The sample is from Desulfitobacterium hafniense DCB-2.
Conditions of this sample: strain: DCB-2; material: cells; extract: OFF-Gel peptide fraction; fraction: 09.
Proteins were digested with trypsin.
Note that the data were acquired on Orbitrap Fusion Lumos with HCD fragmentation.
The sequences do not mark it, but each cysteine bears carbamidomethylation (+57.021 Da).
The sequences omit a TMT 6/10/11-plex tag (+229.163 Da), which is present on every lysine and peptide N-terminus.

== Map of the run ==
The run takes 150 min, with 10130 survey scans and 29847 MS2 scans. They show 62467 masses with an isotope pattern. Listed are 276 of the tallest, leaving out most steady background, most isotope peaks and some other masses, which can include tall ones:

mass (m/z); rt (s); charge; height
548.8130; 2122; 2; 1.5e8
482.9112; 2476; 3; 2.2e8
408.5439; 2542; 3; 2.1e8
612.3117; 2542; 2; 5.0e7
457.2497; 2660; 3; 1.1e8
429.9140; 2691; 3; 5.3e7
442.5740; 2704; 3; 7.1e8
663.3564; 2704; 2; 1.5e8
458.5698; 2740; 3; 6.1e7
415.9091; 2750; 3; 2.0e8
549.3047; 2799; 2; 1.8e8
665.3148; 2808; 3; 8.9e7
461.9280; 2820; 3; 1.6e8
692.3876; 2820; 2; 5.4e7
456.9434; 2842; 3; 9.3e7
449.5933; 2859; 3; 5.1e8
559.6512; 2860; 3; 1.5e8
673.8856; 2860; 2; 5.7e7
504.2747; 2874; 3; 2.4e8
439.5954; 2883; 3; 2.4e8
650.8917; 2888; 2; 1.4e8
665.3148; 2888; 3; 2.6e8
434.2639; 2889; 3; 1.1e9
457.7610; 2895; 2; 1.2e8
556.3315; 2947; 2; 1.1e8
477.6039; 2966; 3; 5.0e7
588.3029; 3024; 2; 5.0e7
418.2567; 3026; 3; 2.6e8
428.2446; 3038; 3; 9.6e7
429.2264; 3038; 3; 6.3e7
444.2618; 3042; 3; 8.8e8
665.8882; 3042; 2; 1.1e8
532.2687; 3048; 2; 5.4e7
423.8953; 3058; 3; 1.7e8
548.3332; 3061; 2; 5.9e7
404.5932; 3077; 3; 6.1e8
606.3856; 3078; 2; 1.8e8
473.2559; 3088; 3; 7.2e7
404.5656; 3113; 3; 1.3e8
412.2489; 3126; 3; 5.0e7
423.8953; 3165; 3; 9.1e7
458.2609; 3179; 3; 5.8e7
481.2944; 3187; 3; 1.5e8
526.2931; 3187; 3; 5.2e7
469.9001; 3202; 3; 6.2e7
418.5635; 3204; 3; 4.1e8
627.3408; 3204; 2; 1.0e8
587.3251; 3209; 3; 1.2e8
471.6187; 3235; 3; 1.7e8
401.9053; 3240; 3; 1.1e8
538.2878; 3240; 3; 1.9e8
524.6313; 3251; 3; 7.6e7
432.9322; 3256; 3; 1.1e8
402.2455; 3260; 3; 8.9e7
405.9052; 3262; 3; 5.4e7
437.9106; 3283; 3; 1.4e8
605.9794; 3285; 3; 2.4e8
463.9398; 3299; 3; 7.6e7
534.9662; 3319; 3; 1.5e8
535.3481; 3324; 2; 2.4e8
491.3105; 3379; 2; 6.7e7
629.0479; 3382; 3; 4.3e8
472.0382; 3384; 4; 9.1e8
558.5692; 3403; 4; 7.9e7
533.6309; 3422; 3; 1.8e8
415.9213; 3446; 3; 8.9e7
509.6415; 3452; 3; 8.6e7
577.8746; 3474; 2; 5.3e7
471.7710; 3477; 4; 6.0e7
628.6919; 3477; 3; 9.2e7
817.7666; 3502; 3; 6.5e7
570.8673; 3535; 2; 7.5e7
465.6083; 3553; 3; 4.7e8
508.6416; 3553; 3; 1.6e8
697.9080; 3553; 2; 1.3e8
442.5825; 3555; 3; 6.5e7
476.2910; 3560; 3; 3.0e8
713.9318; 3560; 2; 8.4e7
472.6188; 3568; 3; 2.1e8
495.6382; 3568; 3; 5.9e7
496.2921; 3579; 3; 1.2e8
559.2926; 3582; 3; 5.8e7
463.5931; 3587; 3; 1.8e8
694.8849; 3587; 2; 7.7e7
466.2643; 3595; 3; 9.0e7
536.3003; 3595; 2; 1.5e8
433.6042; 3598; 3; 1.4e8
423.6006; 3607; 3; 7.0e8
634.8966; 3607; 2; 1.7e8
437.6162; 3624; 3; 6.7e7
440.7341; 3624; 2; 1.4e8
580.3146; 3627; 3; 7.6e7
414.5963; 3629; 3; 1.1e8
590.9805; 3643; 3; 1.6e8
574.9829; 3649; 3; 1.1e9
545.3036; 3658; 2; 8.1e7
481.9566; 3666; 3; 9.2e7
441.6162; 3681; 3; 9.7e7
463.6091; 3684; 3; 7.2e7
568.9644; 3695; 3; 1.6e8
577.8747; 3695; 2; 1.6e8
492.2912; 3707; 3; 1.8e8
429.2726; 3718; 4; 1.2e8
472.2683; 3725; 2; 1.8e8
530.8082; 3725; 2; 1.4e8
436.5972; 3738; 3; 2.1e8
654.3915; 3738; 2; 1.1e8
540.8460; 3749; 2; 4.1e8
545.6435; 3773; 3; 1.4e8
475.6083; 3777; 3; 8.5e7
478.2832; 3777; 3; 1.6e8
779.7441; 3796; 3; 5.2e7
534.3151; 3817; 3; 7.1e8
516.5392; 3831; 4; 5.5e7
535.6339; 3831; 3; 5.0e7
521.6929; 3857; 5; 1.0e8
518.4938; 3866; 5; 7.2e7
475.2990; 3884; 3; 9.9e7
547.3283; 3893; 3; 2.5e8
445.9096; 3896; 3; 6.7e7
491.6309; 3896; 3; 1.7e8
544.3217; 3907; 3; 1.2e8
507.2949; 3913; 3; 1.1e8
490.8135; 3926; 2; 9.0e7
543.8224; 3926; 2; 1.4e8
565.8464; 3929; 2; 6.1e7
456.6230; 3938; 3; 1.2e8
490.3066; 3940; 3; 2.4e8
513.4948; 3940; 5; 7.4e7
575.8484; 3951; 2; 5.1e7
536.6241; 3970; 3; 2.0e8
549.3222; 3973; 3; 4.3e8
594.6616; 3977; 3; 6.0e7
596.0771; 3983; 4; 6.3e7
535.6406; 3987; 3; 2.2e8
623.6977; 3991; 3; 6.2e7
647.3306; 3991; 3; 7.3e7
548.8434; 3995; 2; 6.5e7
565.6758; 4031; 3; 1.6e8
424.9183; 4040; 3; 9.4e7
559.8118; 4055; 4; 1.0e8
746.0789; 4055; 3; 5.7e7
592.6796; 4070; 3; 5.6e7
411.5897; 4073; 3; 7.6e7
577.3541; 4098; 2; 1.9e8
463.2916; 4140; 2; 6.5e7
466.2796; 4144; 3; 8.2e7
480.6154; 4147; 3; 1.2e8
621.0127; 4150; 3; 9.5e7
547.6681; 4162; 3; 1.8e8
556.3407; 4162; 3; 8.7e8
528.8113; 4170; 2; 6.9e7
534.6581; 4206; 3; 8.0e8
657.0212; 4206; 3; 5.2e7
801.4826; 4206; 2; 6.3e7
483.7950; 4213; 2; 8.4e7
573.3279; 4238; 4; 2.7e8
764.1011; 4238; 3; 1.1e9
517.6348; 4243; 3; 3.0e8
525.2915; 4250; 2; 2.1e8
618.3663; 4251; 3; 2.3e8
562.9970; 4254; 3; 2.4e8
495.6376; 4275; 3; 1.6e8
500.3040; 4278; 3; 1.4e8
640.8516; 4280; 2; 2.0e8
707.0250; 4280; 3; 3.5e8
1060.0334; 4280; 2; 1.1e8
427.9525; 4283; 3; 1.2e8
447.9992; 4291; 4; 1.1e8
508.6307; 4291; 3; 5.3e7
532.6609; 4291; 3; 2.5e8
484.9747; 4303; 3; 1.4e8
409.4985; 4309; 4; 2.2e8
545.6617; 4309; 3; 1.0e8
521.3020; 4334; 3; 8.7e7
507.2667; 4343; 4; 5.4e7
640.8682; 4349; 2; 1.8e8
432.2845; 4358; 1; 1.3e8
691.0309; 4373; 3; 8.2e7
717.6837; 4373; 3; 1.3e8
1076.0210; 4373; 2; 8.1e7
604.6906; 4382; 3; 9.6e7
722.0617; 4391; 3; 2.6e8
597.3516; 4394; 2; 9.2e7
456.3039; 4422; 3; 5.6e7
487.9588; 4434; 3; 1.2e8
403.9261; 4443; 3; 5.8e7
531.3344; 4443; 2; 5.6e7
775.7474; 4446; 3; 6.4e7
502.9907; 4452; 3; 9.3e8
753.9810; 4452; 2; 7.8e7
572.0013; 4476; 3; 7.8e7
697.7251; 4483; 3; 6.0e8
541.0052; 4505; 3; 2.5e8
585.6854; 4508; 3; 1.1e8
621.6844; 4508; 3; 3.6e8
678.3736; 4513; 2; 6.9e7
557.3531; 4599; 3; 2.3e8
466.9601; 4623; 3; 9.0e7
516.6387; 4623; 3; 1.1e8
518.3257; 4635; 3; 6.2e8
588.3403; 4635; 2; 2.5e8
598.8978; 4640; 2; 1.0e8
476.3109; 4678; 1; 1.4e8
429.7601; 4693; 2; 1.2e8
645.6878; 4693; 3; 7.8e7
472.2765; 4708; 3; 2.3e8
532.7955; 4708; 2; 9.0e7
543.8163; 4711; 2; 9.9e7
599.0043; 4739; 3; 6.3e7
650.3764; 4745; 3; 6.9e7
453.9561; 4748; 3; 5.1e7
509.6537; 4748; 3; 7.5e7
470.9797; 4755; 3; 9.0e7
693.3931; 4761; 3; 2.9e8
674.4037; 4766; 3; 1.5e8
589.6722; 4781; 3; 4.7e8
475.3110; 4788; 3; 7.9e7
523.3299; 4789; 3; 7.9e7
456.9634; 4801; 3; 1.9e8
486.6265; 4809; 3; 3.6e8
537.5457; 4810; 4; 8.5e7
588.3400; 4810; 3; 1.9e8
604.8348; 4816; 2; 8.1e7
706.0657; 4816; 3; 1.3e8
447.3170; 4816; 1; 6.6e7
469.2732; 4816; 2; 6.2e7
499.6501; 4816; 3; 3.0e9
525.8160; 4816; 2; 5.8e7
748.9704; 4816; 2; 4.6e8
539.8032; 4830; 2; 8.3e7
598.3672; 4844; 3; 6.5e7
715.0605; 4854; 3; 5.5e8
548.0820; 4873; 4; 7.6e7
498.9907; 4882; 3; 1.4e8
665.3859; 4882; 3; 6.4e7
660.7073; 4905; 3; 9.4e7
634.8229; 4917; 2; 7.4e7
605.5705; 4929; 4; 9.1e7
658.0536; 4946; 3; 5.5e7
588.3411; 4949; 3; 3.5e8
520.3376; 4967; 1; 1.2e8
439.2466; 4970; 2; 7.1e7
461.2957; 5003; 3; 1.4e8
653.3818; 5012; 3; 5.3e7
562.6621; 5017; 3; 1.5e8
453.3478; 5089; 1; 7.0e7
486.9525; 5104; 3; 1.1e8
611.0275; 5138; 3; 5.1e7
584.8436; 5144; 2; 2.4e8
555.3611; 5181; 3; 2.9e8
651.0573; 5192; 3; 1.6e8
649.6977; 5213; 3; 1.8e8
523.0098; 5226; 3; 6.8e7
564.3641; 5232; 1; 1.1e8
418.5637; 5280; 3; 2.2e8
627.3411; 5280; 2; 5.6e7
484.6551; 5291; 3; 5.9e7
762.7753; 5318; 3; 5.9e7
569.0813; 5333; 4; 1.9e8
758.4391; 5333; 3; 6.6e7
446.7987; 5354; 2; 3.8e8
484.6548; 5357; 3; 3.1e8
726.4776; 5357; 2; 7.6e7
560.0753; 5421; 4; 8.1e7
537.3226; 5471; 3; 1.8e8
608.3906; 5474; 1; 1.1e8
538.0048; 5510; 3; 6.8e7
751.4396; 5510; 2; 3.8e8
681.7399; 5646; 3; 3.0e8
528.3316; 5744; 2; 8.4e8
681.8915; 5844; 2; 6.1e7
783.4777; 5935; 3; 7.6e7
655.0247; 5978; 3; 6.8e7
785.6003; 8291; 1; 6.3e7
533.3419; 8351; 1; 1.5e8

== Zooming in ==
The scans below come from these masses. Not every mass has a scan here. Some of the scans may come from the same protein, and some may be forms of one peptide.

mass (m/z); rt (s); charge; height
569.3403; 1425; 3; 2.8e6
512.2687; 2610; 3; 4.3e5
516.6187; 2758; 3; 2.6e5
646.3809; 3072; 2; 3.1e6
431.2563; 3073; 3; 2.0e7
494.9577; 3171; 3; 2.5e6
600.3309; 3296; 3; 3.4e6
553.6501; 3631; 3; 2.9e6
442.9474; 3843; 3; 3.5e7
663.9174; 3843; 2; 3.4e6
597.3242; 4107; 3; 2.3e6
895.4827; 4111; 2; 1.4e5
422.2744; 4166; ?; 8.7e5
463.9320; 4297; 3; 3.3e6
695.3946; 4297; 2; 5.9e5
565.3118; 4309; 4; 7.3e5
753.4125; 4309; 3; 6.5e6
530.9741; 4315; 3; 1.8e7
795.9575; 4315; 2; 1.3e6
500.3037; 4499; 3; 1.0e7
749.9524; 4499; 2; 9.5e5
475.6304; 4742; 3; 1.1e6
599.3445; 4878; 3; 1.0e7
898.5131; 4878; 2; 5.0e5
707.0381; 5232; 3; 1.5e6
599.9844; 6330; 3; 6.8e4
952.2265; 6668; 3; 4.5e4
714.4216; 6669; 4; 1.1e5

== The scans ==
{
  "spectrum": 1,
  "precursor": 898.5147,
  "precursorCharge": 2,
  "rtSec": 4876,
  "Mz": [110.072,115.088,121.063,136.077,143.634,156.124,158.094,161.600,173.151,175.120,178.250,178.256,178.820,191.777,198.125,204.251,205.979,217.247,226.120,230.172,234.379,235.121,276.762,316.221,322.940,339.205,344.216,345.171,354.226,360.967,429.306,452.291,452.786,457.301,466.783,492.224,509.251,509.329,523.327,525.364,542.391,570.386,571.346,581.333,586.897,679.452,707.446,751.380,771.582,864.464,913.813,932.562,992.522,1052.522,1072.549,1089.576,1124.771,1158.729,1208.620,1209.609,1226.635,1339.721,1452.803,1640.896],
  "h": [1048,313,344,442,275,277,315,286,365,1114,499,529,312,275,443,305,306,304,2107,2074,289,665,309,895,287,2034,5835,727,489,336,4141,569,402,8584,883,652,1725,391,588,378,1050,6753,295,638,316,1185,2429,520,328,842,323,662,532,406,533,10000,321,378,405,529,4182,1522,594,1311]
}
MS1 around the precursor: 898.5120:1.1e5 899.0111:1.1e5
Fragment matches: 110.072 = imm(H), 136.077 = imm(Y), 158.094 = y1-NH3, 175.120 = y1, 198.125 = internal-PQ-CO, 226.120 = internal-PQ, 230.172 = intact tag, 235.121 = internal-HP, 316.221 = a1, 339.205 = internal-PQI, 344.216 = b1, 429.306 = a2, 452.291 = internal-PQIL, 457.301 = b2, 466.783 = b6^2, 492.224 = y4-NH3, 509.251 = y4, 523.327 = b7^2, 542.391 = a3, 570.386 = b3, 581.333 = internal-PQILE, 679.452 = a4, 707.446 = b4, 751.380 = y6, 864.464 = y7, 932.562 = b6, 992.522 = y8, 1072.549 = y9-NH3, 1089.576 = y9, 1158.729 = b8, 1208.620 = y10-H2O, 1209.609 = y10-NH3, 1226.635 = y10, 1339.721 = y11, 1452.803 = y12
Rank 1: NLIHPQILENGYR, very high
From: Transcriptional regulator, MerR family (Dhaf_2524, B8FUD7)

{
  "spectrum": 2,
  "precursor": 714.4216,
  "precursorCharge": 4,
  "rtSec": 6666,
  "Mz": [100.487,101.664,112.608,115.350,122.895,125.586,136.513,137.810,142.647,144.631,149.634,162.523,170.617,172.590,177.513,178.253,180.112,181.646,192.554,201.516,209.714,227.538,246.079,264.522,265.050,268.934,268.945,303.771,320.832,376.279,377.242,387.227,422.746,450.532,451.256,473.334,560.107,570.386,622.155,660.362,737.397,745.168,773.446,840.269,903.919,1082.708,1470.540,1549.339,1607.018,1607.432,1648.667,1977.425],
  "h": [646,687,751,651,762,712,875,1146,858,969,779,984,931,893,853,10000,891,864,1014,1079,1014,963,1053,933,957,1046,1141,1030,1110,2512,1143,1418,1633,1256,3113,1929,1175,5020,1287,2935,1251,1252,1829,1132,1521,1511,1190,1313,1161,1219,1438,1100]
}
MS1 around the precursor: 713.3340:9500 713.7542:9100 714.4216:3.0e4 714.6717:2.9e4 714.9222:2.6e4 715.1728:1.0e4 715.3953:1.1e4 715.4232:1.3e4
Fragment matches: 376.279 = y1, 377.242 = b1, 473.334 = y2, 570.386 = y3, 660.362 = b4, 773.446 = b5
Rank 1: FPDALAGAALAAQNNHPIVLAPPK, high
From: Glycoside hydrolase family 18 (Dhaf_4489, B8FWJ2)

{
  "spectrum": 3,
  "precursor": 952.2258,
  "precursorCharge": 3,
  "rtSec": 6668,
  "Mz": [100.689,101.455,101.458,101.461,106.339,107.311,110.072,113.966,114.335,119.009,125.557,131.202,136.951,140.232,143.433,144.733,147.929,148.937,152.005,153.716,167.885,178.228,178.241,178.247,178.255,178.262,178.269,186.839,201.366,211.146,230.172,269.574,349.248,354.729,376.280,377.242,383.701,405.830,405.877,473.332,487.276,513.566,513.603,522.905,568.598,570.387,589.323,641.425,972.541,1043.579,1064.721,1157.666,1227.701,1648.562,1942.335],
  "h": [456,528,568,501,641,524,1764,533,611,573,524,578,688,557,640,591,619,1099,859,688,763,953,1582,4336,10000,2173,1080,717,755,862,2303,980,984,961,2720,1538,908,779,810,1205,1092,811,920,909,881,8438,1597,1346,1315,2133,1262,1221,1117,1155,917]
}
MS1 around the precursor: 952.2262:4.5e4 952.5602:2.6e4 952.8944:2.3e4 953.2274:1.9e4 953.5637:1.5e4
Same neutral mass as scan 2, at another charge and at about the same time. The peaks in common include scan 2's b1, y1, y2 and y3.
Fragment matches: 110.072 = imm(H), 230.172 = intact tag, 349.248 = a1, 376.280 = y1, 377.242 = b1, 473.332 = y2, 570.387 = y3, 589.323 = b3, 641.425 = y4, 972.541 = b8, 1043.579 = b9, 1227.701 = b11
Rank 1: FPDALAGAALAAQNNHPIVLAPPK, high
From: Glycoside hydrolase family 18 (Dhaf_4489, B8FWJ2)

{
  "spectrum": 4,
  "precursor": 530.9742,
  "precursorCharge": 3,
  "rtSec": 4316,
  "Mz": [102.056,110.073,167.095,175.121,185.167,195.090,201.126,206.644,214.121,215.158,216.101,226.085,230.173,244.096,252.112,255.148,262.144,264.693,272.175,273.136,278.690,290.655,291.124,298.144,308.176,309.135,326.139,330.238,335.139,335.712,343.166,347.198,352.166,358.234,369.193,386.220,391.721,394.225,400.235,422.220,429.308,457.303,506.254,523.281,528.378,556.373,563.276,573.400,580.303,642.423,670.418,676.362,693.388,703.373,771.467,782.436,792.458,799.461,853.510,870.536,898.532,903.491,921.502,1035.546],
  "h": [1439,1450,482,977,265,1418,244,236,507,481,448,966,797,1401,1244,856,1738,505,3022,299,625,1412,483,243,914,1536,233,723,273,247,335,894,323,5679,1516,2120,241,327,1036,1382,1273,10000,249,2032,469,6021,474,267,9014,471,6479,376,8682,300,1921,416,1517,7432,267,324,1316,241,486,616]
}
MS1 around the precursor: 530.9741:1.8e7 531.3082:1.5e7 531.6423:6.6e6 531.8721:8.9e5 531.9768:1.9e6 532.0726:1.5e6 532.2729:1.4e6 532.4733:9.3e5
Fragment matches: 102.056 = imm(E), 110.073 = imm(H), 167.095 = internal-GH-CO, 175.121 = y1, 195.090 = internal-GH, 214.121 = internal-VN, 216.101 = internal-NE-CO, 226.085 = internal-NE-H2O, 230.173 = intact tag, 244.096 = internal-NE, 252.112 = internal-HN, 255.148 = y2-NH3, 262.144 = y4^2, 272.175 = y2, 290.655 = y5^2, 308.176 = internal-LGH, 309.135 = internal-GHN, 330.238 = a1, 343.166 = internal-VNE, 347.198 = y6^2, 358.234 = b1, 369.193 = y3-NH3, 386.220 = y3, 422.220 = internal-LGHN, 429.308 = a2, 457.303 = b2, 506.254 = y4-NH3, 523.281 = y4, 528.378 = a3, 556.373 = b3, 563.276 = y5-NH3, 580.303 = y5, 642.423 = a4, 670.418 = b4, 676.362 = y6-NH3, 693.388 = y6, 771.467 = a5, 782.436 = b5-NH3, 792.458 = y7, 799.461 = b5, 870.536 = a6, 898.532 = b6, 903.491 = y8-H2O, 921.502 = y8, 1035.546 = y9
Rank 1: QVVNEVLGHNPR, very high
From: UDP-N-acetylglucosamine 2-epimerase (non-hydrolyzing) (Dhaf_4822, B8FZ65)

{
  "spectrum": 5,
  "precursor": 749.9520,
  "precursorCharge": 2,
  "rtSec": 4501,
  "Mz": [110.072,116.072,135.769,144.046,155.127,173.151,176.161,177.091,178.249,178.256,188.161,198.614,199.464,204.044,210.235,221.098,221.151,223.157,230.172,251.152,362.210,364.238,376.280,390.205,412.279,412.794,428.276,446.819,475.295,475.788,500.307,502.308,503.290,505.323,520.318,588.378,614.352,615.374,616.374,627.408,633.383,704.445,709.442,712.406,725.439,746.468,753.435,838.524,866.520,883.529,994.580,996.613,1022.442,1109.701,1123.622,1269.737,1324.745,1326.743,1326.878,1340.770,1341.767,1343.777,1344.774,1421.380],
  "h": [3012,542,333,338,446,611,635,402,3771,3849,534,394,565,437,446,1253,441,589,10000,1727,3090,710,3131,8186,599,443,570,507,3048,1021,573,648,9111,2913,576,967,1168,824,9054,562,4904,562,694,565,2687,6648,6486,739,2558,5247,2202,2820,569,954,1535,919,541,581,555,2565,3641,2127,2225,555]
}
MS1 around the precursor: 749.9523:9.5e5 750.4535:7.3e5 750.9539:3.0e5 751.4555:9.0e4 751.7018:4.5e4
Fragment matches: 110.072 = imm(H), 223.157 = internal-LH-CO, 230.172 = intact tag, 251.152 = internal-LH, 362.210 = a1, 364.238 = internal-ILH, 376.280 = y1, 390.205 = b1, 475.295 = a2, 503.290 = b2, 505.323 = y2, 588.378 = a3, 615.374 = y3-H2O, 616.374 = b3, 633.383 = y3, 725.439 = a4, 746.468 = y4, 753.435 = b4, 838.524 = a5, 866.520 = b5, 883.529 = y5, 994.580 = b6, 996.613 = y6, 1109.701 = y7, 1123.622 = b7
Rank 1: CILHLQEK, very high
From: Carboxynorspermidine decarboxylase (Dhaf_1556, B8FP81)

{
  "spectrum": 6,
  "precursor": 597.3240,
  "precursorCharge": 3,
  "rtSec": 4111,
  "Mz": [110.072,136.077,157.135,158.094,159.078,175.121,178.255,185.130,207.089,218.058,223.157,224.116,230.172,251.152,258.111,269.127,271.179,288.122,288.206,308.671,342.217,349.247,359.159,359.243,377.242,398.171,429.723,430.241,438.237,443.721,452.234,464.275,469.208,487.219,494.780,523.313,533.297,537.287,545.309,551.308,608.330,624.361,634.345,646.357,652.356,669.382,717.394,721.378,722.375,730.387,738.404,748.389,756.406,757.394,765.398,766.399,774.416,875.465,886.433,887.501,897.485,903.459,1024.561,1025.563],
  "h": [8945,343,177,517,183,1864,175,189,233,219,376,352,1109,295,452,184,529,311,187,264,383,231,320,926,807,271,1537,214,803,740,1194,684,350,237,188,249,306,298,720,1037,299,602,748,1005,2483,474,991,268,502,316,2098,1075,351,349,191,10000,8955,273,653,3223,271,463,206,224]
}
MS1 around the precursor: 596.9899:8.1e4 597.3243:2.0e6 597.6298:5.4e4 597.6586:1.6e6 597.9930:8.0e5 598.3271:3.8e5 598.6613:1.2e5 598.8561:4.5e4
Fragment matches: 110.072 = imm(H), 157.135 = internal-AL-CO, 158.094 = y1-NH3, 159.078 = internal-TG, 175.121 = y1, 185.130 = internal-AL, 223.157 = internal-HL-CO, 230.172 = intact tag, 251.152 = internal-HL, 258.111 = internal-GEA, 271.179 = y2-NH3, 288.122 = internal-TGE, 288.206 = y2, 342.217 = y3-NH3, 349.247 = a1, 359.159 = internal-ATGE, 359.243 = y3, 377.242 = b1, 443.721 = b6-NH3^2, 452.234 = b6^2, 464.275 = b2, 523.313 = a3, 533.297 = b3-H2O, 537.287 = b8^2, 545.309 = y5, 551.308 = b3, 624.361 = a4, 634.345 = b4-H2O, 646.357 = y6, 652.356 = b4, 717.394 = y7, 738.404 = a5, 748.389 = b5-H2O, 756.406 = y8-H2O, 757.394 = y8-NH3, 766.399 = b5, 774.416 = y8, 875.465 = a6, 886.433 = b6-NH3, 887.501 = y9, 903.459 = b6, 1024.561 = y10, 1025.563 = y10+i
Rank 1: FSSTNHLGATGEALR, very high
From: Flavocytochrome c (Dhaf_3768, B8FRM4)

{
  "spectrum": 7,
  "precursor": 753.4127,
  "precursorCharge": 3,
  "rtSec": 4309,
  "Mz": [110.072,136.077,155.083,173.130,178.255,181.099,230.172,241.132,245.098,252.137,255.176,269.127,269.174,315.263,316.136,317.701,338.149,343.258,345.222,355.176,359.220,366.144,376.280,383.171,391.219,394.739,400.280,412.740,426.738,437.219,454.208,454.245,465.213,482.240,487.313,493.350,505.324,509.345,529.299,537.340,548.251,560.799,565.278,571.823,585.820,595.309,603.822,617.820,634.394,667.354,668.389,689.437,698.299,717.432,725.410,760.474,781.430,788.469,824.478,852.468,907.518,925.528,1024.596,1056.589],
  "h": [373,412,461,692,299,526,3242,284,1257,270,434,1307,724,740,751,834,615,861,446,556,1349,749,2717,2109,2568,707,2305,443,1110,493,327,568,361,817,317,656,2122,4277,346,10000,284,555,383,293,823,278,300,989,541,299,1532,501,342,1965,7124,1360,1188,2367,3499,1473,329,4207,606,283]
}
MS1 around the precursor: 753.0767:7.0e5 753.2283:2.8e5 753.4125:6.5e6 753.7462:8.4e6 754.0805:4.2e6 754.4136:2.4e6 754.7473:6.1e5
Fragment matches: 110.072 = imm(H), 136.077 = imm(Y), 155.083 = internal-PG, 230.172 = intact tag, 245.098 = internal-PM(ox), 269.127 = internal-PGN, 269.174 = b3^2, 315.263 = a1, 316.136 = internal-PM(ox)A, 317.701 = b4^2, 343.258 = b1, 376.280 = y1, 383.171 = internal-PGNN, 391.219 = b5^2, 400.280 = b2, 412.740 = y5^2, 426.738 = b6^2, 482.240 = internal-PGNNV, 487.313 = y2-H2O, 505.324 = y2, 509.345 = a3, 537.340 = b3, 560.799 = b9^2, 617.820 = b10^2, 634.394 = b4, 667.354 = b11^2, 668.389 = y3, 717.432 = b5-CH4SO, 725.410 = y4, 781.430 = b5, 788.469 = b6-CH4SO, 824.478 = y5, 852.468 = b6, 907.518 = y6-H2O, 925.528 = y6, 1024.596 = y7, 1056.589 = b9-CH4SO
Rank 1: LGHPM(ox)APGNNVTVGYEK, very high
From: TRAP dicarboxylate transporter, DctP subunit (Dhaf_0368, B8G1R2)

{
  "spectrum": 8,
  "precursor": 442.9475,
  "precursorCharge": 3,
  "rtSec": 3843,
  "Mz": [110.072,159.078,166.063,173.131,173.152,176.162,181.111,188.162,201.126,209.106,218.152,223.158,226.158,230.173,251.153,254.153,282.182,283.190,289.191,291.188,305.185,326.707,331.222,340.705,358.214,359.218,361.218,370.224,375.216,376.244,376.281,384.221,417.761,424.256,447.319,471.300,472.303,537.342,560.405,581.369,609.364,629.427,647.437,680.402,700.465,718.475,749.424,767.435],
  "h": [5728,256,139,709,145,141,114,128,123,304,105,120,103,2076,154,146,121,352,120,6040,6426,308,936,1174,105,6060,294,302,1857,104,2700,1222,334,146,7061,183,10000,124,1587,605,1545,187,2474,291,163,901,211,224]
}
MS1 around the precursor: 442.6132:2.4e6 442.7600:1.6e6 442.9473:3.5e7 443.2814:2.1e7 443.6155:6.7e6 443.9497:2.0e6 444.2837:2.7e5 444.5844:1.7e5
Fragment matches: 110.072 = imm(H), 159.078 = internal-AS, 173.131 = internal-SI-CO, 181.111 = internal-HA-CO, 201.126 = internal-SI, 209.106 = internal-HA, 223.158 = internal-IH-CO, 230.173 = intact tag, 251.153 = internal-IH, 305.185 = b3^2, 331.222 = a1, 340.705 = b4^2, 359.218 = b1, 375.216 = b5-H2O^2, 376.281 = y1, 384.221 = b5^2, 447.319 = y2, 472.303 = b2, 560.405 = y3, 581.369 = a3, 609.364 = b3, 629.427 = y4-H2O, 647.437 = y4, 680.402 = b4, 700.465 = y5-H2O, 718.475 = y5, 749.424 = b5-H2O, 767.435 = b5
Rank 1: EIHASIAK, very high
From: Uncharacterized protein (Dhaf_2679, B8FW93)

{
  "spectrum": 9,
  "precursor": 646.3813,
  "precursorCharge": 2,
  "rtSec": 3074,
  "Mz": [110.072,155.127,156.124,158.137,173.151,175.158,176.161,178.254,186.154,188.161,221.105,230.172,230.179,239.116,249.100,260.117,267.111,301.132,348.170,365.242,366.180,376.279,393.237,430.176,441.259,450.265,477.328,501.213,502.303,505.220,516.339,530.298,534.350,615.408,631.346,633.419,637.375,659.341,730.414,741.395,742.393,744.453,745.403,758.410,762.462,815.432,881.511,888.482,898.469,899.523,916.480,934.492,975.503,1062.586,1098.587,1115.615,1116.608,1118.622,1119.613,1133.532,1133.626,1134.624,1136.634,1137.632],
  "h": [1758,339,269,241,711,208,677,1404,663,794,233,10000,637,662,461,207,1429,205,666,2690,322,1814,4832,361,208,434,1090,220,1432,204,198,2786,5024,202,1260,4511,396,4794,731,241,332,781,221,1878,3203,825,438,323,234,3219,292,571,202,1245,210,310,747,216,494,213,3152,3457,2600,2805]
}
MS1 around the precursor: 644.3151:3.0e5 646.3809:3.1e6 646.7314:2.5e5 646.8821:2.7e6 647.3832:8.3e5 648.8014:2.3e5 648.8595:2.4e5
Fragment matches: 110.072 = imm(H), 230.172 = intact tag, 239.116 = internal-HE-CO, 249.100 = internal-HE-H2O, 267.111 = internal-HE, 348.170 = internal-HEV-H2O, 365.242 = a1, 366.180 = internal-HEV, 376.279 = y1, 393.237 = b1, 441.259 = y6-H2O^2, 450.265 = y6^2, 477.328 = y2, 502.303 = a2, 516.339 = y3-H2O, 530.298 = b2, 534.350 = y3, 615.408 = y4-H2O, 631.346 = a3, 633.419 = y4, 637.375 = precursor-H2O^2, 659.341 = b3, 730.414 = a4, 744.453 = y5-H2O, 758.410 = b4, 762.462 = y5, 815.432 = b5, 881.511 = y6-H2O, 888.482 = a6, 898.469 = b6-H2O, 899.523 = y6, 916.480 = b6
Rank 1: YHEVGTK, very high
From: GCN5-related N-acetyltransferase (Dhaf_3022, B8FZY4)

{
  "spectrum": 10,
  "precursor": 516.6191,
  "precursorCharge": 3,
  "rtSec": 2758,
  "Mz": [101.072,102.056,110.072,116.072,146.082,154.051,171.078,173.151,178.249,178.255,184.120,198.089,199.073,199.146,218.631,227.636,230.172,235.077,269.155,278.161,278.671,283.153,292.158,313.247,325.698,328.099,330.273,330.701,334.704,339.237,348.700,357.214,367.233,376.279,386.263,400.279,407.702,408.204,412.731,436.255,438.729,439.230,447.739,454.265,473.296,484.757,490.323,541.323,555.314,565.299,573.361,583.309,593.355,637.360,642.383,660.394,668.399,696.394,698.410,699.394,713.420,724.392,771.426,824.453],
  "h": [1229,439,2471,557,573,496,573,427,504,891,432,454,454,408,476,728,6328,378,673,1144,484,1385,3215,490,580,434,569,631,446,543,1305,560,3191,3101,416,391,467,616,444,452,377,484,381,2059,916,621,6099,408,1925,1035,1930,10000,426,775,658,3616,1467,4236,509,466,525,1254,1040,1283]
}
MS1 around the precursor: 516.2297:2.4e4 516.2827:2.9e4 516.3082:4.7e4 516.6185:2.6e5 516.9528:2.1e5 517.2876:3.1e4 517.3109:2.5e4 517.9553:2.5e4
Fragment matches: 101.072 = imm(Q), 102.056 = imm(E), 110.072 = imm(H), 184.120 = b1^2, 218.631 = b2-H2O^2, 227.636 = b2^2, 230.172 = intact tag, 235.077 = internal-SM(ox), 283.153 = b3-H2O^2, 292.158 = b3^2, 339.237 = a1, 348.700 = b4^2, 367.233 = b1, 376.279 = y1, 412.731 = b5^2, 436.255 = b2-H2O, 454.265 = b2, 473.296 = y2-NH3, 490.323 = y2, 555.314 = a3, 565.299 = b3-H2O, 573.361 = y3-CH4SO, 583.309 = b3, 637.360 = y3, 660.394 = y4-CH4SO, 668.399 = a4, 696.394 = b4, 724.392 = y4, 824.453 = b5
Rank 1: HSELQSM(ox)NK, very high
From: Glycoside hydrolase family 18 (Dhaf_4489, B8FWJ2)

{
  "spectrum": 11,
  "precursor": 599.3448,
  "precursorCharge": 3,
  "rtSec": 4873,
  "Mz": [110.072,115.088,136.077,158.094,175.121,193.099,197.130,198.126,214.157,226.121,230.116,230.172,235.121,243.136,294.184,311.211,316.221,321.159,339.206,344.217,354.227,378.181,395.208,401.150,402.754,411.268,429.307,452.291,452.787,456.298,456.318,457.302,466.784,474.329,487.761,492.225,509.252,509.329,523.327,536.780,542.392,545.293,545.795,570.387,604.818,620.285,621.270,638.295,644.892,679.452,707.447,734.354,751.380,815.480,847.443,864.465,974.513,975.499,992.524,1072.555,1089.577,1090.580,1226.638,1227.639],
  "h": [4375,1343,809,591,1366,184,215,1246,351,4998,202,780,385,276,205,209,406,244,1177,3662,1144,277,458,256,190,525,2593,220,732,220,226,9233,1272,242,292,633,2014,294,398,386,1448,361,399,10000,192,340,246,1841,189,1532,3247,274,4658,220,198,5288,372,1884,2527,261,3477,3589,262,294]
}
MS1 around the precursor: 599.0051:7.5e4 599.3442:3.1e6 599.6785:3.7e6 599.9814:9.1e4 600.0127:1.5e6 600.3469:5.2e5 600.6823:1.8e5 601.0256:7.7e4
The same neutral mass as scan 1, in a different charge state and at about the same time. Recurring here: scan 1's b7^2, y1, y4, y6, y7, y8, y9 and y10.
Fragment matches: 110.072 = imm(H), 136.077 = imm(Y), 158.094 = y1-NH3, 175.121 = y1, 198.126 = internal-PQ-CO, 226.121 = internal-PQ, 230.172 = intact tag, 235.121 = internal-HP, 243.136 = internal-LE, 316.221 = a1, 321.159 = y2-NH3, 339.206 = internal-PQI, 344.217 = b1, 354.227 = b4^2, 378.181 = y3-NH3, 395.208 = y3, 402.754 = b5^2, 429.307 = a2, 452.291 = internal-PQIL, 457.302 = b2, 466.784 = b6^2, 487.761 = y8-H2O^2, 492.225 = y4-NH3, 509.252 = y4, 523.327 = b7^2, 536.780 = y9-NH3^2, 542.392 = a3, 545.293 = y9^2, 545.795 = y9^2+i, 570.387 = b3, 604.818 = y10-H2O^2, 620.285 = y5-H2O, 621.270 = y5-NH3, 638.295 = y5, 679.452 = a4, 707.447 = b4, 734.354 = y6-NH3, 751.380 = y6, 847.443 = y7-NH3, 864.465 = y7, 974.513 = y8-H2O, 975.499 = y8-NH3, 992.524 = y8, 1072.555 = y9-NH3, 1089.577 = y9, 1090.580 = y9+i, 1226.638 = y10, 1227.639 = y10+i
Rank 1: NLIHPQILENGYR, very high
From: Transcriptional regulator, MerR family (Dhaf_2524, B8FUD7)

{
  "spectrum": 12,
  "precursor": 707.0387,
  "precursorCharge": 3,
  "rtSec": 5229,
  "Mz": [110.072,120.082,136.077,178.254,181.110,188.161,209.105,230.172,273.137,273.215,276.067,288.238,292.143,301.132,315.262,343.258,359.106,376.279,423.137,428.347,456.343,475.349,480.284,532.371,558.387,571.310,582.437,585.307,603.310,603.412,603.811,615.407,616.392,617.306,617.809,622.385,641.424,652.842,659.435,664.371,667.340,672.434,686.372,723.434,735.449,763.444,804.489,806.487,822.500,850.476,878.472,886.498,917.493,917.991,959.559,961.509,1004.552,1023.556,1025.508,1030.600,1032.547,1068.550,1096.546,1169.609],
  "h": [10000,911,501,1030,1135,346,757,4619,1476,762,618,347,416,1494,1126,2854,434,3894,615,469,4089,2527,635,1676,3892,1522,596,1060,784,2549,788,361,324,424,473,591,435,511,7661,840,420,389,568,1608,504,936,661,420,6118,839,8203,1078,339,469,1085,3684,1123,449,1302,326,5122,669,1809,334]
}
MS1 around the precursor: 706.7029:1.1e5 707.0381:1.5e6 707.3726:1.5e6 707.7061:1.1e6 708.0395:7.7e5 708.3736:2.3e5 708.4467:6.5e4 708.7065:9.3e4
Fragment matches: 110.072 = imm(H), 120.082 = imm(F), 136.077 = imm(Y), 181.110 = internal-AH-CO, 209.105 = internal-AH, 230.172 = intact tag, 273.137 = internal-HY-CO, 276.067 = internal-CD, 301.132 = internal-HY, 315.262 = a1, 343.258 = b1, 376.279 = y1, 423.137 = internal-FCD, 428.347 = a2, 456.343 = b2, 475.349 = y2, 558.387 = y3-CH4SO, 603.412 = b3, 617.306 = b8^2, 617.809 = b8^2+i, 622.385 = y3, 659.435 = y4-CH4SO, 723.434 = y4, 735.449 = a4, 763.444 = b4, 822.500 = y5-CH4SO, 850.476 = a5, 878.472 = b5, 886.498 = y5, 959.559 = y6-CH4SO, 961.509 = b6-CH4SO, 1023.556 = y6, 1025.508 = b6, 1030.600 = y7-CH4SO, 1032.547 = b7-CH4SO, 1068.550 = a7, 1096.546 = b7, 1169.609 = b8-CH4SO
Rank 1: LIFCDM(ox)AHYTM(ox)VK, very high
From: Carboxynorspermidine decarboxylase (Dhaf_1556, B8FP81)

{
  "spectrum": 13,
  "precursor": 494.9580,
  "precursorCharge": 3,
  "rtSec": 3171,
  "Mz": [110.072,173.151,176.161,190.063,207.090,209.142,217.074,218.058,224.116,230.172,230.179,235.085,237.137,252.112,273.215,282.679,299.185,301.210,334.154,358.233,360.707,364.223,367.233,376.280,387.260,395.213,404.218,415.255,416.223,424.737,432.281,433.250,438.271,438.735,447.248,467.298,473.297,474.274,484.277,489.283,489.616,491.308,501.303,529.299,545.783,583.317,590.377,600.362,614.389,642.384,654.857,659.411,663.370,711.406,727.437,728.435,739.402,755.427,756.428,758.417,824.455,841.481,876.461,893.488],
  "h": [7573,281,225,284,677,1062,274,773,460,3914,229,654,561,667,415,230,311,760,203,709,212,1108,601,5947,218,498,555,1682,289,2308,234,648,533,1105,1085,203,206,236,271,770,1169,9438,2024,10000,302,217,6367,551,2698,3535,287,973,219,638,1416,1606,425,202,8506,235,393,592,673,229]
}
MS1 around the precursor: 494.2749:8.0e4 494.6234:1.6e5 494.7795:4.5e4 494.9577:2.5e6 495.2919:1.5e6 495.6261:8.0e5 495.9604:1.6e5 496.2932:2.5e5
Fragment matches: 110.072 = imm(H), 209.142 = internal-HV-CO, 224.116 = internal-NH-CO, 230.172 = intact tag, 237.137 = internal-HV, 252.112 = internal-NH, 273.215 = a1, 301.210 = b1, 358.233 = b2, 364.223 = y4^2, 376.280 = y1, 387.260 = a3, 415.255 = b3, 438.735 = b7-NH3^2, 447.248 = b7^2, 473.297 = y2-H2O, 489.283 = precursor-NH3^3, 489.616 = precursor-NH3^3+i, 491.308 = y2, 501.303 = a4, 529.299 = b4, 545.783 = b9-NH3^2, 583.317 = y9-NH3^2, 590.377 = y3, 614.389 = a5, 642.384 = b5, 727.437 = y4, 728.435 = a6, 739.402 = b6-NH3, 756.428 = b6, 824.455 = y5-NH3, 841.481 = y5, 876.461 = b7-NH3, 893.488 = b7
Rank 1: AGGNINHVDK, very high
From: Flavocytochrome c (Dhaf_3768, B8FRM4)

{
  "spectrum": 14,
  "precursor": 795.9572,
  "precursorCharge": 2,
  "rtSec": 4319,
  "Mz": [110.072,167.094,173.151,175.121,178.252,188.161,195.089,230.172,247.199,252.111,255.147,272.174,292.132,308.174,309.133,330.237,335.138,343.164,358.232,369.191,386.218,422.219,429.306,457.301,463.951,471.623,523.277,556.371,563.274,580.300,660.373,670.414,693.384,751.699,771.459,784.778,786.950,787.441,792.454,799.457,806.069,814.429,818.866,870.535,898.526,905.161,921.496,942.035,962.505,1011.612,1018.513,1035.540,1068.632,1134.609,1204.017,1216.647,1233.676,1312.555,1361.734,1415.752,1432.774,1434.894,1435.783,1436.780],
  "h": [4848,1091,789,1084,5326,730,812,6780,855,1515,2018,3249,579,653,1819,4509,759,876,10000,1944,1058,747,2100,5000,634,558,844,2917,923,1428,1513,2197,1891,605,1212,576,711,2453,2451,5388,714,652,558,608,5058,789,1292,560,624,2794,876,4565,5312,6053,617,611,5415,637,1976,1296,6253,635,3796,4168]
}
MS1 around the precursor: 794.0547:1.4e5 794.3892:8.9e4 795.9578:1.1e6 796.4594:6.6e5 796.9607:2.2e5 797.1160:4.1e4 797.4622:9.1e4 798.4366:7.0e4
The same neutral mass as scan 4, at another charge and at about the same time. Shared peaks include scan 4's y2, y3, y4, y5, y6, y7, y8 and y9.
Fragment matches: 110.072 = imm(H), 167.094 = internal-GH-CO, 175.121 = y1, 195.089 = internal-GH, 230.172 = intact tag, 252.111 = internal-HN, 255.147 = y2-NH3, 272.174 = y2, 308.174 = internal-LGH, 309.133 = internal-GHN, 330.237 = a1, 343.164 = internal-VNE, 358.232 = b1, 369.191 = y3-NH3, 386.218 = y3, 422.219 = internal-LGHN, 429.306 = a2, 457.301 = b2, 523.277 = y4, 556.371 = b3, 563.274 = y5-NH3, 580.300 = y5, 660.373 = b10^2, 670.414 = b4, 693.384 = y6, 771.459 = a5, 786.950 = precursor-H2O^2, 787.441 = precursor-NH3^2, 792.454 = y7, 799.457 = b5, 870.535 = a6, 898.526 = b6, 921.496 = y8, 1011.612 = b7, 1018.513 = y9-NH3, 1035.540 = y9, 1068.632 = b8, 1134.609 = y10, 1216.647 = y11-NH3, 1233.676 = y11
Rank 1: QVVNEVLGHNPR, very high
From: UDP-N-acetylglucosamine 2-epimerase (non-hydrolyzing) (Dhaf_4822, B8FZ65)

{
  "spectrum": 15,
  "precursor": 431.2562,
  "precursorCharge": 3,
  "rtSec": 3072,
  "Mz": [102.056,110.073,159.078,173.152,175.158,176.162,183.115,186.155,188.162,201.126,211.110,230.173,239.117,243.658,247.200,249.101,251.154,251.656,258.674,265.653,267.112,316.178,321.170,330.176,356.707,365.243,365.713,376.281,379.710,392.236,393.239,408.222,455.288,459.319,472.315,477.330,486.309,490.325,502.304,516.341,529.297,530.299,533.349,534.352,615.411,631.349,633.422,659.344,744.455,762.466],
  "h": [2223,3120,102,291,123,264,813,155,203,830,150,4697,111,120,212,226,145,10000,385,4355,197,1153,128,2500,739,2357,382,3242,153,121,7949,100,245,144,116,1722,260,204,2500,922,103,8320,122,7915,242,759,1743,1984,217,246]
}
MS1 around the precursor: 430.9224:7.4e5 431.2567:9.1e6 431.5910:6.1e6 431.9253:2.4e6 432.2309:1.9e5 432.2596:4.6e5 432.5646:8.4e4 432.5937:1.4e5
Same neutral mass as scan 9, at another charge and at about the same time. The peaks in common include scan 9's b1, b2, b3, y1, y2, y3, y4 and y5.
Fragment matches: 102.056 = imm(E), 110.073 = imm(H), 159.078 = internal-GT, 230.173 = intact tag, 239.117 = internal-HE-CO, 249.101 = internal-HE-H2O, 258.674 = y3-H2O^2, 265.653 = b2^2, 267.112 = internal-HE, 321.170 = b3-H2O^2, 330.176 = b3^2, 365.243 = a1, 376.281 = y1, 379.710 = b4^2, 393.239 = b1, 408.222 = b5^2, 459.319 = y2-H2O, 477.330 = y2, 502.304 = a2, 516.341 = y3-H2O, 530.299 = b2, 534.352 = y3, 615.411 = y4-H2O, 631.349 = a3, 633.422 = y4, 659.344 = b3, 744.455 = y5-H2O, 762.466 = y5
Rank 1: YHEVGTK, very high
From: GCN5-related N-acetyltransferase (Dhaf_3022, B8FZY4)

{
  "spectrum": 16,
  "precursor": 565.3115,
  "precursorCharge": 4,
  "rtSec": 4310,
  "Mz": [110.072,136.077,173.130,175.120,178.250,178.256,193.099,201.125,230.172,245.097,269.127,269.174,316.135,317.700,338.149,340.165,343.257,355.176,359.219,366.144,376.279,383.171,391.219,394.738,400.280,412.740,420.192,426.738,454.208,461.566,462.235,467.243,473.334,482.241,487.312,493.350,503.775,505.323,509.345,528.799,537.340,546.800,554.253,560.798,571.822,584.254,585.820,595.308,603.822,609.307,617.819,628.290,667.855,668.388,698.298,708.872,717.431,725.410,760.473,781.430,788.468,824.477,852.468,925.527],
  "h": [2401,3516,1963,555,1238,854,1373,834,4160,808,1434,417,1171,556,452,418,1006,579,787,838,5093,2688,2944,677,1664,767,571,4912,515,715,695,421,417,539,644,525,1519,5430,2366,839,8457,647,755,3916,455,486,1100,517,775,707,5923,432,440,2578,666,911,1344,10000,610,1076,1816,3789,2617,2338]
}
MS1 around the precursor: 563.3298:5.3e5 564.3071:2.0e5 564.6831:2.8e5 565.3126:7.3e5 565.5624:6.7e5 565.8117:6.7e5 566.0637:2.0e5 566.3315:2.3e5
Same neutral mass as scan 7, in a different charge state and at about the same time. The peaks in common include scan 7's b10^2, y1, y2, y3, y4, y5, y5^2 and y6.
Fragment matches: 110.072 = imm(H), 136.077 = imm(Y), 173.130 = internal-VT-CO, 201.125 = internal-VT, 230.172 = intact tag, 245.097 = internal-PM(ox), 269.127 = internal-PGN, 269.174 = b3^2, 316.135 = internal-PM(ox)A, 317.700 = b4^2, 340.165 = internal-APGN, 343.257 = b1, 376.279 = y1, 383.171 = internal-PGNN, 391.219 = b5^2, 400.280 = b2, 412.740 = y5^2, 426.738 = b6^2, 482.241 = internal-PGNNV, 487.312 = y2-H2O, 503.775 = b8^2, 505.323 = y2, 509.345 = a3, 537.340 = b3, 560.798 = b9^2, 584.254 = internal-PM(ox)APGN, 609.307 = b10-NH3^2, 617.819 = b10^2, 668.388 = y3, 708.872 = b12-H2O^2, 717.431 = b5-CH4SO, 725.410 = y4, 781.430 = b5, 788.468 = b6-CH4SO, 824.477 = y5, 852.468 = b6, 925.527 = y6
Rank 1: LGHPM(ox)APGNNVTVGYEK, very high
From: TRAP dicarboxylate transporter, DctP subunit (Dhaf_0368, B8G1R2)

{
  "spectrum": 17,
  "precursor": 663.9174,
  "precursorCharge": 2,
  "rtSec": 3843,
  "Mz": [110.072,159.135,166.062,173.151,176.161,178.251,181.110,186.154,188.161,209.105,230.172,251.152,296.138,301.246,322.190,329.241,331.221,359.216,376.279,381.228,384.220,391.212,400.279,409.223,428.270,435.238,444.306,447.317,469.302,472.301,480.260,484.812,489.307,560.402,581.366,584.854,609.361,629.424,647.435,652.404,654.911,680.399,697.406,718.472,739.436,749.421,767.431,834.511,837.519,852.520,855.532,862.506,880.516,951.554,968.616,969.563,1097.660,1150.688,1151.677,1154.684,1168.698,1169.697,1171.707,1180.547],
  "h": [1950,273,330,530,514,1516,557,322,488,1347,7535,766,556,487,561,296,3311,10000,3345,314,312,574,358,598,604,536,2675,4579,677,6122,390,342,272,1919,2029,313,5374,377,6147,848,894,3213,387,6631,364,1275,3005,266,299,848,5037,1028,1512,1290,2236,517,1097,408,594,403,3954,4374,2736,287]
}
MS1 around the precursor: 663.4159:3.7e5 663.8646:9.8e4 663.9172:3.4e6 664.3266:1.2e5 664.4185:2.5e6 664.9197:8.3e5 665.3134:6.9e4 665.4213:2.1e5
Same neutral mass as scan 8, at another charge and at about the same time. Recurring here: that scan's b4, b5, b5^2, y1, y2, y3, y4 and y5.
Fragment matches: 110.072 = imm(H), 181.110 = internal-HA-CO, 209.105 = internal-HA, 230.172 = intact tag, 251.152 = internal-IH, 296.138 = internal-HAS, 322.190 = internal-IHA, 331.221 = a1, 359.216 = b1, 376.279 = y1, 384.220 = b5^2, 409.223 = internal-IHAS, 428.270 = y6^2, 444.306 = a2, 447.317 = y2, 472.301 = b2, 484.812 = y7^2, 560.402 = y3, 581.366 = a3, 609.361 = b3, 629.424 = y4-H2O, 647.435 = y4, 652.404 = a4, 654.911 = precursor-H2O^2, 680.399 = b4, 718.472 = y5, 739.436 = a5, 749.421 = b5-H2O, 767.431 = b5, 837.519 = y6-H2O, 852.520 = a6, 855.532 = y6, 862.506 = b6-H2O, 880.516 = b6, 951.554 = b7, 968.616 = y7
Rank 1: EIHASIAK, very high
From: Uncharacterized protein (Dhaf_2679, B8FW93)

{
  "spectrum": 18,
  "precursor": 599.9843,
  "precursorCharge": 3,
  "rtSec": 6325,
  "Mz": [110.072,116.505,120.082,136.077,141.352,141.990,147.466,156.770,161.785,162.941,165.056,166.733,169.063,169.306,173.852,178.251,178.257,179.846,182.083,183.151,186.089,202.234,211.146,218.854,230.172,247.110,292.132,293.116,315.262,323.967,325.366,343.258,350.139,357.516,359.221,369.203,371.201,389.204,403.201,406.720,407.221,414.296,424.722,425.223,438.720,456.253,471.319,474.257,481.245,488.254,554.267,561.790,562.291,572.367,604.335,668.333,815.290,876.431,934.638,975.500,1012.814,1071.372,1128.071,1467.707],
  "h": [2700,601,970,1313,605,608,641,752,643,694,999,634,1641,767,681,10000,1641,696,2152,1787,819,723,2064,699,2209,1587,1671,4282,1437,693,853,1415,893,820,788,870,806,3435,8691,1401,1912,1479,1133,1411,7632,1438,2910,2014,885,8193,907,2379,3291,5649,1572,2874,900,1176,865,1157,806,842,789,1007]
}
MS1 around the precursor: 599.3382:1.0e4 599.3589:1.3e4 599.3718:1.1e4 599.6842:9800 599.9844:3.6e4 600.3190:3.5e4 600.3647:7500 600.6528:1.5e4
Fragment matches: 110.072 = imm(H), 120.082 = imm(F), 136.077 = imm(Y), 182.083 = y1, 230.172 = intact tag, 292.132 = y2-H2O, 293.116 = y2-NH3, 350.139 = y3-NH3, 403.201 = b5^2, 438.720 = b6^2, 488.254 = b7^2, 561.790 = b8^2, 562.291 = y5-NH3, 604.335 = b4-CH4SO, 668.333 = b4, 876.431 = b6, 975.500 = b7
Rank 1: GFSM(ox)HAVFPLVGQY, moderate
From: Carboxynorspermidine decarboxylase (Dhaf_1556, B8FP81), if the peptide is right

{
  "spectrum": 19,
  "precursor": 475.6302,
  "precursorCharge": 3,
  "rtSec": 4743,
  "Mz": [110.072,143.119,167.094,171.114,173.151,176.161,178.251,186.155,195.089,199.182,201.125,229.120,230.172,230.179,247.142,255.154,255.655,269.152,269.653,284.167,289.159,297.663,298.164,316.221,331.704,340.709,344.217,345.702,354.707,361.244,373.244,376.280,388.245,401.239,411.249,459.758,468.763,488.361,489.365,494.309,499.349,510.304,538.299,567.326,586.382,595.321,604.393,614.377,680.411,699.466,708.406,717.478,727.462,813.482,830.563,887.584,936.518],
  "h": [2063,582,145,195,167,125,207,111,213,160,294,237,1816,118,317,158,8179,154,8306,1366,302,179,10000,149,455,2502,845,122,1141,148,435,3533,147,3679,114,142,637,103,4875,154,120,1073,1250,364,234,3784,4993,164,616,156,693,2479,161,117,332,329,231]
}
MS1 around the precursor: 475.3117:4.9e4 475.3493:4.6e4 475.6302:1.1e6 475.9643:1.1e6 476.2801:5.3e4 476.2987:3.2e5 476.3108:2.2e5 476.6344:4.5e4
Fragment matches: 110.072 = imm(H), 143.119 = internal-GL-CO, 167.094 = internal-GH-CO, 171.114 = internal-GL, 195.089 = internal-GH, 201.125 = internal-LD-CO, 229.120 = internal-LD, 230.172 = intact tag, 269.653 = b3^2, 289.159 = b4-H2O^2, 298.164 = b4^2, 316.221 = a1, 344.217 = b1, 345.702 = b5-H2O^2, 354.707 = b5^2, 373.244 = a2, 376.280 = y1, 401.239 = b2, 411.249 = b6^2, 459.758 = b7-H2O^2, 468.763 = b7^2, 489.365 = y2, 510.304 = a3, 538.299 = b3, 567.326 = a4, 586.382 = y3-H2O, 595.321 = b4, 604.393 = y3, 680.411 = a5, 699.466 = y4-H2O, 708.406 = b5, 717.478 = y4, 830.563 = y5, 887.584 = y6, 936.518 = b7
Rank 1: NGHGLLDLK, very high
From: Purine nucleoside phosphorylase (Dhaf_4051, B8FT45)

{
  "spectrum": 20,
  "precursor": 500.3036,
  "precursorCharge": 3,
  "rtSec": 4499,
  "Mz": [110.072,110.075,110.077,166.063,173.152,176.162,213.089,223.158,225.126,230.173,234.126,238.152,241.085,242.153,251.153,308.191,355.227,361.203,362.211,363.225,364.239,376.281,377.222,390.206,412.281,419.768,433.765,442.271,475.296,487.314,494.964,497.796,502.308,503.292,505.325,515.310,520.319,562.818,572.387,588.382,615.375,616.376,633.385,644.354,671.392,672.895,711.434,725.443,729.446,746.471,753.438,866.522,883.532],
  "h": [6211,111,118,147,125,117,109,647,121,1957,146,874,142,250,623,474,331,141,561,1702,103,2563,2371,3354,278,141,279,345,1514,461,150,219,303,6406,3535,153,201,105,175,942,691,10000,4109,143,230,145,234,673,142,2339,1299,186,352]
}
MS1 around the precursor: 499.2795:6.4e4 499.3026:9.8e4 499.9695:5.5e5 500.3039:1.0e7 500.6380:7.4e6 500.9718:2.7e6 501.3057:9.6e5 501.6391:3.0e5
The same neutral mass as scan 5, at another charge and at about the same time. Shared peaks include that scan's b3, b4, b5, y1, y2, y3, y4 and y5.
Fragment matches: 110.072 = imm(H), 223.158 = internal-LH-CO, 230.173 = intact tag, 242.153 = internal-LQ, 251.153 = internal-LH, 308.191 = y3-H2O^2, 362.211 = a1, 364.239 = internal-ILH, 376.281 = y1, 377.222 = b4^2, 390.206 = b1, 433.765 = b5^2, 442.271 = y5^2, 475.296 = a2, 487.314 = y2-H2O, 497.796 = b6^2, 503.292 = b2, 505.325 = y2, 588.382 = a3, 615.375 = y3-H2O, 616.376 = b3, 633.385 = y3, 725.443 = a4, 729.446 = y4-NH3, 746.471 = y4, 753.438 = b4, 866.522 = b5, 883.532 = y5
Rank 1: CILHLQEK, very high
From: Carboxynorspermidine decarboxylase (Dhaf_1556, B8FP81)

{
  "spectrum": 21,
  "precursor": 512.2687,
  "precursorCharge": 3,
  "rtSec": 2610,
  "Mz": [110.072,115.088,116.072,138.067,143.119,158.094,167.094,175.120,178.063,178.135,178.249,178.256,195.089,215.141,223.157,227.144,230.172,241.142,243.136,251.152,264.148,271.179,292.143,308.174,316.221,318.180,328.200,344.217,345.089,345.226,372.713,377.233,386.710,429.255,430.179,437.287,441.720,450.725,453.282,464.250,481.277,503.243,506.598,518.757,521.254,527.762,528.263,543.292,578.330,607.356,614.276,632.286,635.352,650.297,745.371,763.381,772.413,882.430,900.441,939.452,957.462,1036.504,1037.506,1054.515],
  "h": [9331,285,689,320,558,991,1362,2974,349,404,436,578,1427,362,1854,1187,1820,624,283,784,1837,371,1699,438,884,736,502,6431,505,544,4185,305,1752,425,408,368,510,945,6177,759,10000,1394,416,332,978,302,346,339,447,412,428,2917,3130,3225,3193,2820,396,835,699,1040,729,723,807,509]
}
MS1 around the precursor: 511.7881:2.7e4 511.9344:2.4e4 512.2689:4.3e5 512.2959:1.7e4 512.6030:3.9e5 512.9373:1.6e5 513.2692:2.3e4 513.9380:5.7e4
Fragment matches: nothing assigned
Rank 1: unknown

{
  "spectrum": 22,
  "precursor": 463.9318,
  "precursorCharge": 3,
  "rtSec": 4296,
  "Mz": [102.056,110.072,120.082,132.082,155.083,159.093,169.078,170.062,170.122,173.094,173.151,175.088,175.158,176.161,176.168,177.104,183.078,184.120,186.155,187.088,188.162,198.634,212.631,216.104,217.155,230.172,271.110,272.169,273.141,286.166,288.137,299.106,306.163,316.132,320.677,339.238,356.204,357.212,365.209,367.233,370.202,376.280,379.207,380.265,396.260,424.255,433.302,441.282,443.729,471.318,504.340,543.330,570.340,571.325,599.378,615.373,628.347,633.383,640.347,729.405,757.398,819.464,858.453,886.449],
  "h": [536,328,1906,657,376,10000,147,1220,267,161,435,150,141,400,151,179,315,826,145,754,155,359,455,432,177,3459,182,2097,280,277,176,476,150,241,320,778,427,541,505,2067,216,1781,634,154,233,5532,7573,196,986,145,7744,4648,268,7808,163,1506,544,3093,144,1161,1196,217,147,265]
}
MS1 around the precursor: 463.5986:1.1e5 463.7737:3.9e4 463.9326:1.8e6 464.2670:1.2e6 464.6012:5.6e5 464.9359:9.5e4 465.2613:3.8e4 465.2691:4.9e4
Fragment matches: 102.056 = imm(E), 110.072 = imm(H), 120.082 = imm(F), 159.093 = imm(W), 184.120 = b1^2, 212.631 = b2^2, 217.155 = y2^2, 230.172 = intact tag, 286.166 = b3^2, 288.137 = internal-WE-CO, 316.132 = internal-WE, 339.238 = a1, 367.233 = b1, 370.202 = b4-H2O^2, 376.280 = y1, 379.207 = b4^2, 396.260 = a2, 424.255 = b2, 433.302 = y2, 443.729 = b5^2, 504.340 = y3, 543.330 = a3, 571.325 = b3, 615.373 = y4-H2O, 633.383 = y4, 819.464 = y5, 858.453 = a5, 886.449 = b5
Rank 1: HGFWEAGK, very high
From: GCN5-related N-acetyltransferase (Dhaf_3022, B8FZY4)

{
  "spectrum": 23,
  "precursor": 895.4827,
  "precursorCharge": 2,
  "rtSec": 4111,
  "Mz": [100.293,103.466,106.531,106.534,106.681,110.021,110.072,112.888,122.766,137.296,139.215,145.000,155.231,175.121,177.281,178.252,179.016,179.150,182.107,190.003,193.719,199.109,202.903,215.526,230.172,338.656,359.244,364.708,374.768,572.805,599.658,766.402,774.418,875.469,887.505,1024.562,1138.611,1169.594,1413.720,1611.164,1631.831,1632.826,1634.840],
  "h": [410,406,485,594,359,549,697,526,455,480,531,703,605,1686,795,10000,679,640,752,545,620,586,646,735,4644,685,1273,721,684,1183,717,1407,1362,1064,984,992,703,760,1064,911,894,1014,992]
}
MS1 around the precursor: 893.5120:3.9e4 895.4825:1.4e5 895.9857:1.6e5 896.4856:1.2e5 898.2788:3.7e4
Same neutral mass as scan 6, in a different charge state and at about the same time. Shared peaks include scan 6's b5, y1, y3, y8, y9 and y10.
Fragment matches: 110.072 = imm(H), 175.121 = y1, 230.172 = intact tag, 359.244 = y3, 572.805 = b9^2, 766.402 = b5, 774.418 = y8, 887.505 = y9, 1024.562 = y10, 1138.611 = y11, 1413.720 = y14
Rank 1: FSSTNHLGATGEALR, very high
From: Flavocytochrome c (Dhaf_3768, B8FRM4)

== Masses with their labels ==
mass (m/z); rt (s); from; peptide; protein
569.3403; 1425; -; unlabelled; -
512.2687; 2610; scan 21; unlabelled; -
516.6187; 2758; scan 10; HSELQSM(ox)NK; Glycoside hydrolase family 18 (B8FWJ2)
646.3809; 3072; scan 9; YHEVGTK; GCN5-related N-acetyltransferase (B8FZY4)
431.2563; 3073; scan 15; YHEVGTK; GCN5-related N-acetyltransferase (B8FZY4)
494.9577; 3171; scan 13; AGGNINHVDK; Flavocytochrome c (B8FRM4)
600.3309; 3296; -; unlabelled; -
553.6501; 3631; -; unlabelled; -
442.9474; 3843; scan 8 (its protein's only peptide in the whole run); EIHASIAK; Uncharacterized protein (B8FW93) (rests on one peptide)
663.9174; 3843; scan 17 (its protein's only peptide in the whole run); EIHASIAK; Uncharacterized protein (B8FW93) (rests on one peptide)
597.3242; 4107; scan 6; FSSTNHLGATGEALR; Flavocytochrome c (B8FRM4)
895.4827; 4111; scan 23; FSSTNHLGATGEALR; Flavocytochrome c (B8FRM4)
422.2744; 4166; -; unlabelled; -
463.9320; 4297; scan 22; HGFWEAGK; GCN5-related N-acetyltransferase (B8FZY4)
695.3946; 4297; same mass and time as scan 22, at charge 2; HGFWEAGK; GCN5-related N-acetyltransferase (B8FZY4)
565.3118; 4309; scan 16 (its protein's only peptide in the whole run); LGHPM(ox)APGNNVTVGYEK; TRAP dicarboxylate transporter, DctP subunit (B8G1R2) (rests on one peptide)
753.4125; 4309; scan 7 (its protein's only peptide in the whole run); LGHPM(ox)APGNNVTVGYEK; TRAP dicarboxylate transporter, DctP subunit (B8G1R2) (rests on one peptide)
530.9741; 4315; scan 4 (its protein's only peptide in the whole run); QVVNEVLGHNPR; UDP-N-acetylglucosamine 2-epimerase (non-hydrolyzing) (B8FZ65) (rests on one peptide)
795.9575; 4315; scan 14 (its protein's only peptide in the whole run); QVVNEVLGHNPR; UDP-N-acetylglucosamine 2-epimerase (non-hydrolyzing) (B8FZ65) (rests on one peptide)
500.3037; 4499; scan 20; CILHLQEK; Carboxynorspermidine decarboxylase (B8FP81)
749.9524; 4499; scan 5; CILHLQEK; Carboxynorspermidine decarboxylase (B8FP81)
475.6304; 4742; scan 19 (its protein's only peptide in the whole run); NGHGLLDLK; Purine nucleoside phosphorylase (B8FT45) (rests on one peptide)
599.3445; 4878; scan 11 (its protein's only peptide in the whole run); NLIHPQILENGYR; Transcriptional regulator, MerR family (B8FUD7) (rests on one peptide)
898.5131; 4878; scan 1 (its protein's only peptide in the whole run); NLIHPQILENGYR; Transcriptional regulator, MerR family (B8FUD7) (rests on one peptide)
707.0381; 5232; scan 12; LIFCDM(ox)AHYTM(ox)VK; Carboxynorspermidine decarboxylase (B8FP81)
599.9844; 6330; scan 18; GFSM(ox)HAVFPLVGQY (uncertain); Carboxynorspermidine decarboxylase (B8FP81), if the peptide is right
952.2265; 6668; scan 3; FPDALAGAALAAQNNHPIVLAPPK; Glycoside hydrolase family 18 (B8FWJ2)
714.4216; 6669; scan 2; FPDALAGAALAAQNNHPIVLAPPK; Glycoside hydrolase family 18 (B8FWJ2)

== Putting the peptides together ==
- Scans 2, 3 and 10: 2 peptides of Glycoside hydrolase family 18 (Dhaf_4489, B8FWJ2). These scans cover residues 275-298 and 487-495 of its 688 residues.
- Scans 5, 12 and 20: 2 peptides of Carboxynorspermidine decarboxylase (Dhaf_1556, B8FP81). These scans cover residues 222-229 and 327-339 of its 376 residues. Scan 18 may belong here too.
- Scans 6, 13 and 23: 2 peptides of Flavocytochrome c (Dhaf_3768, B8FRM4). These scans cover residues 125-134 and 268-282 of its 515 residues.
- Scans 9, 15 and 22: 2 peptides of GCN5-related N-acetyltransferase (Dhaf_3022, B8FZY4). These scans cover residues 138-152 of its 166 residues.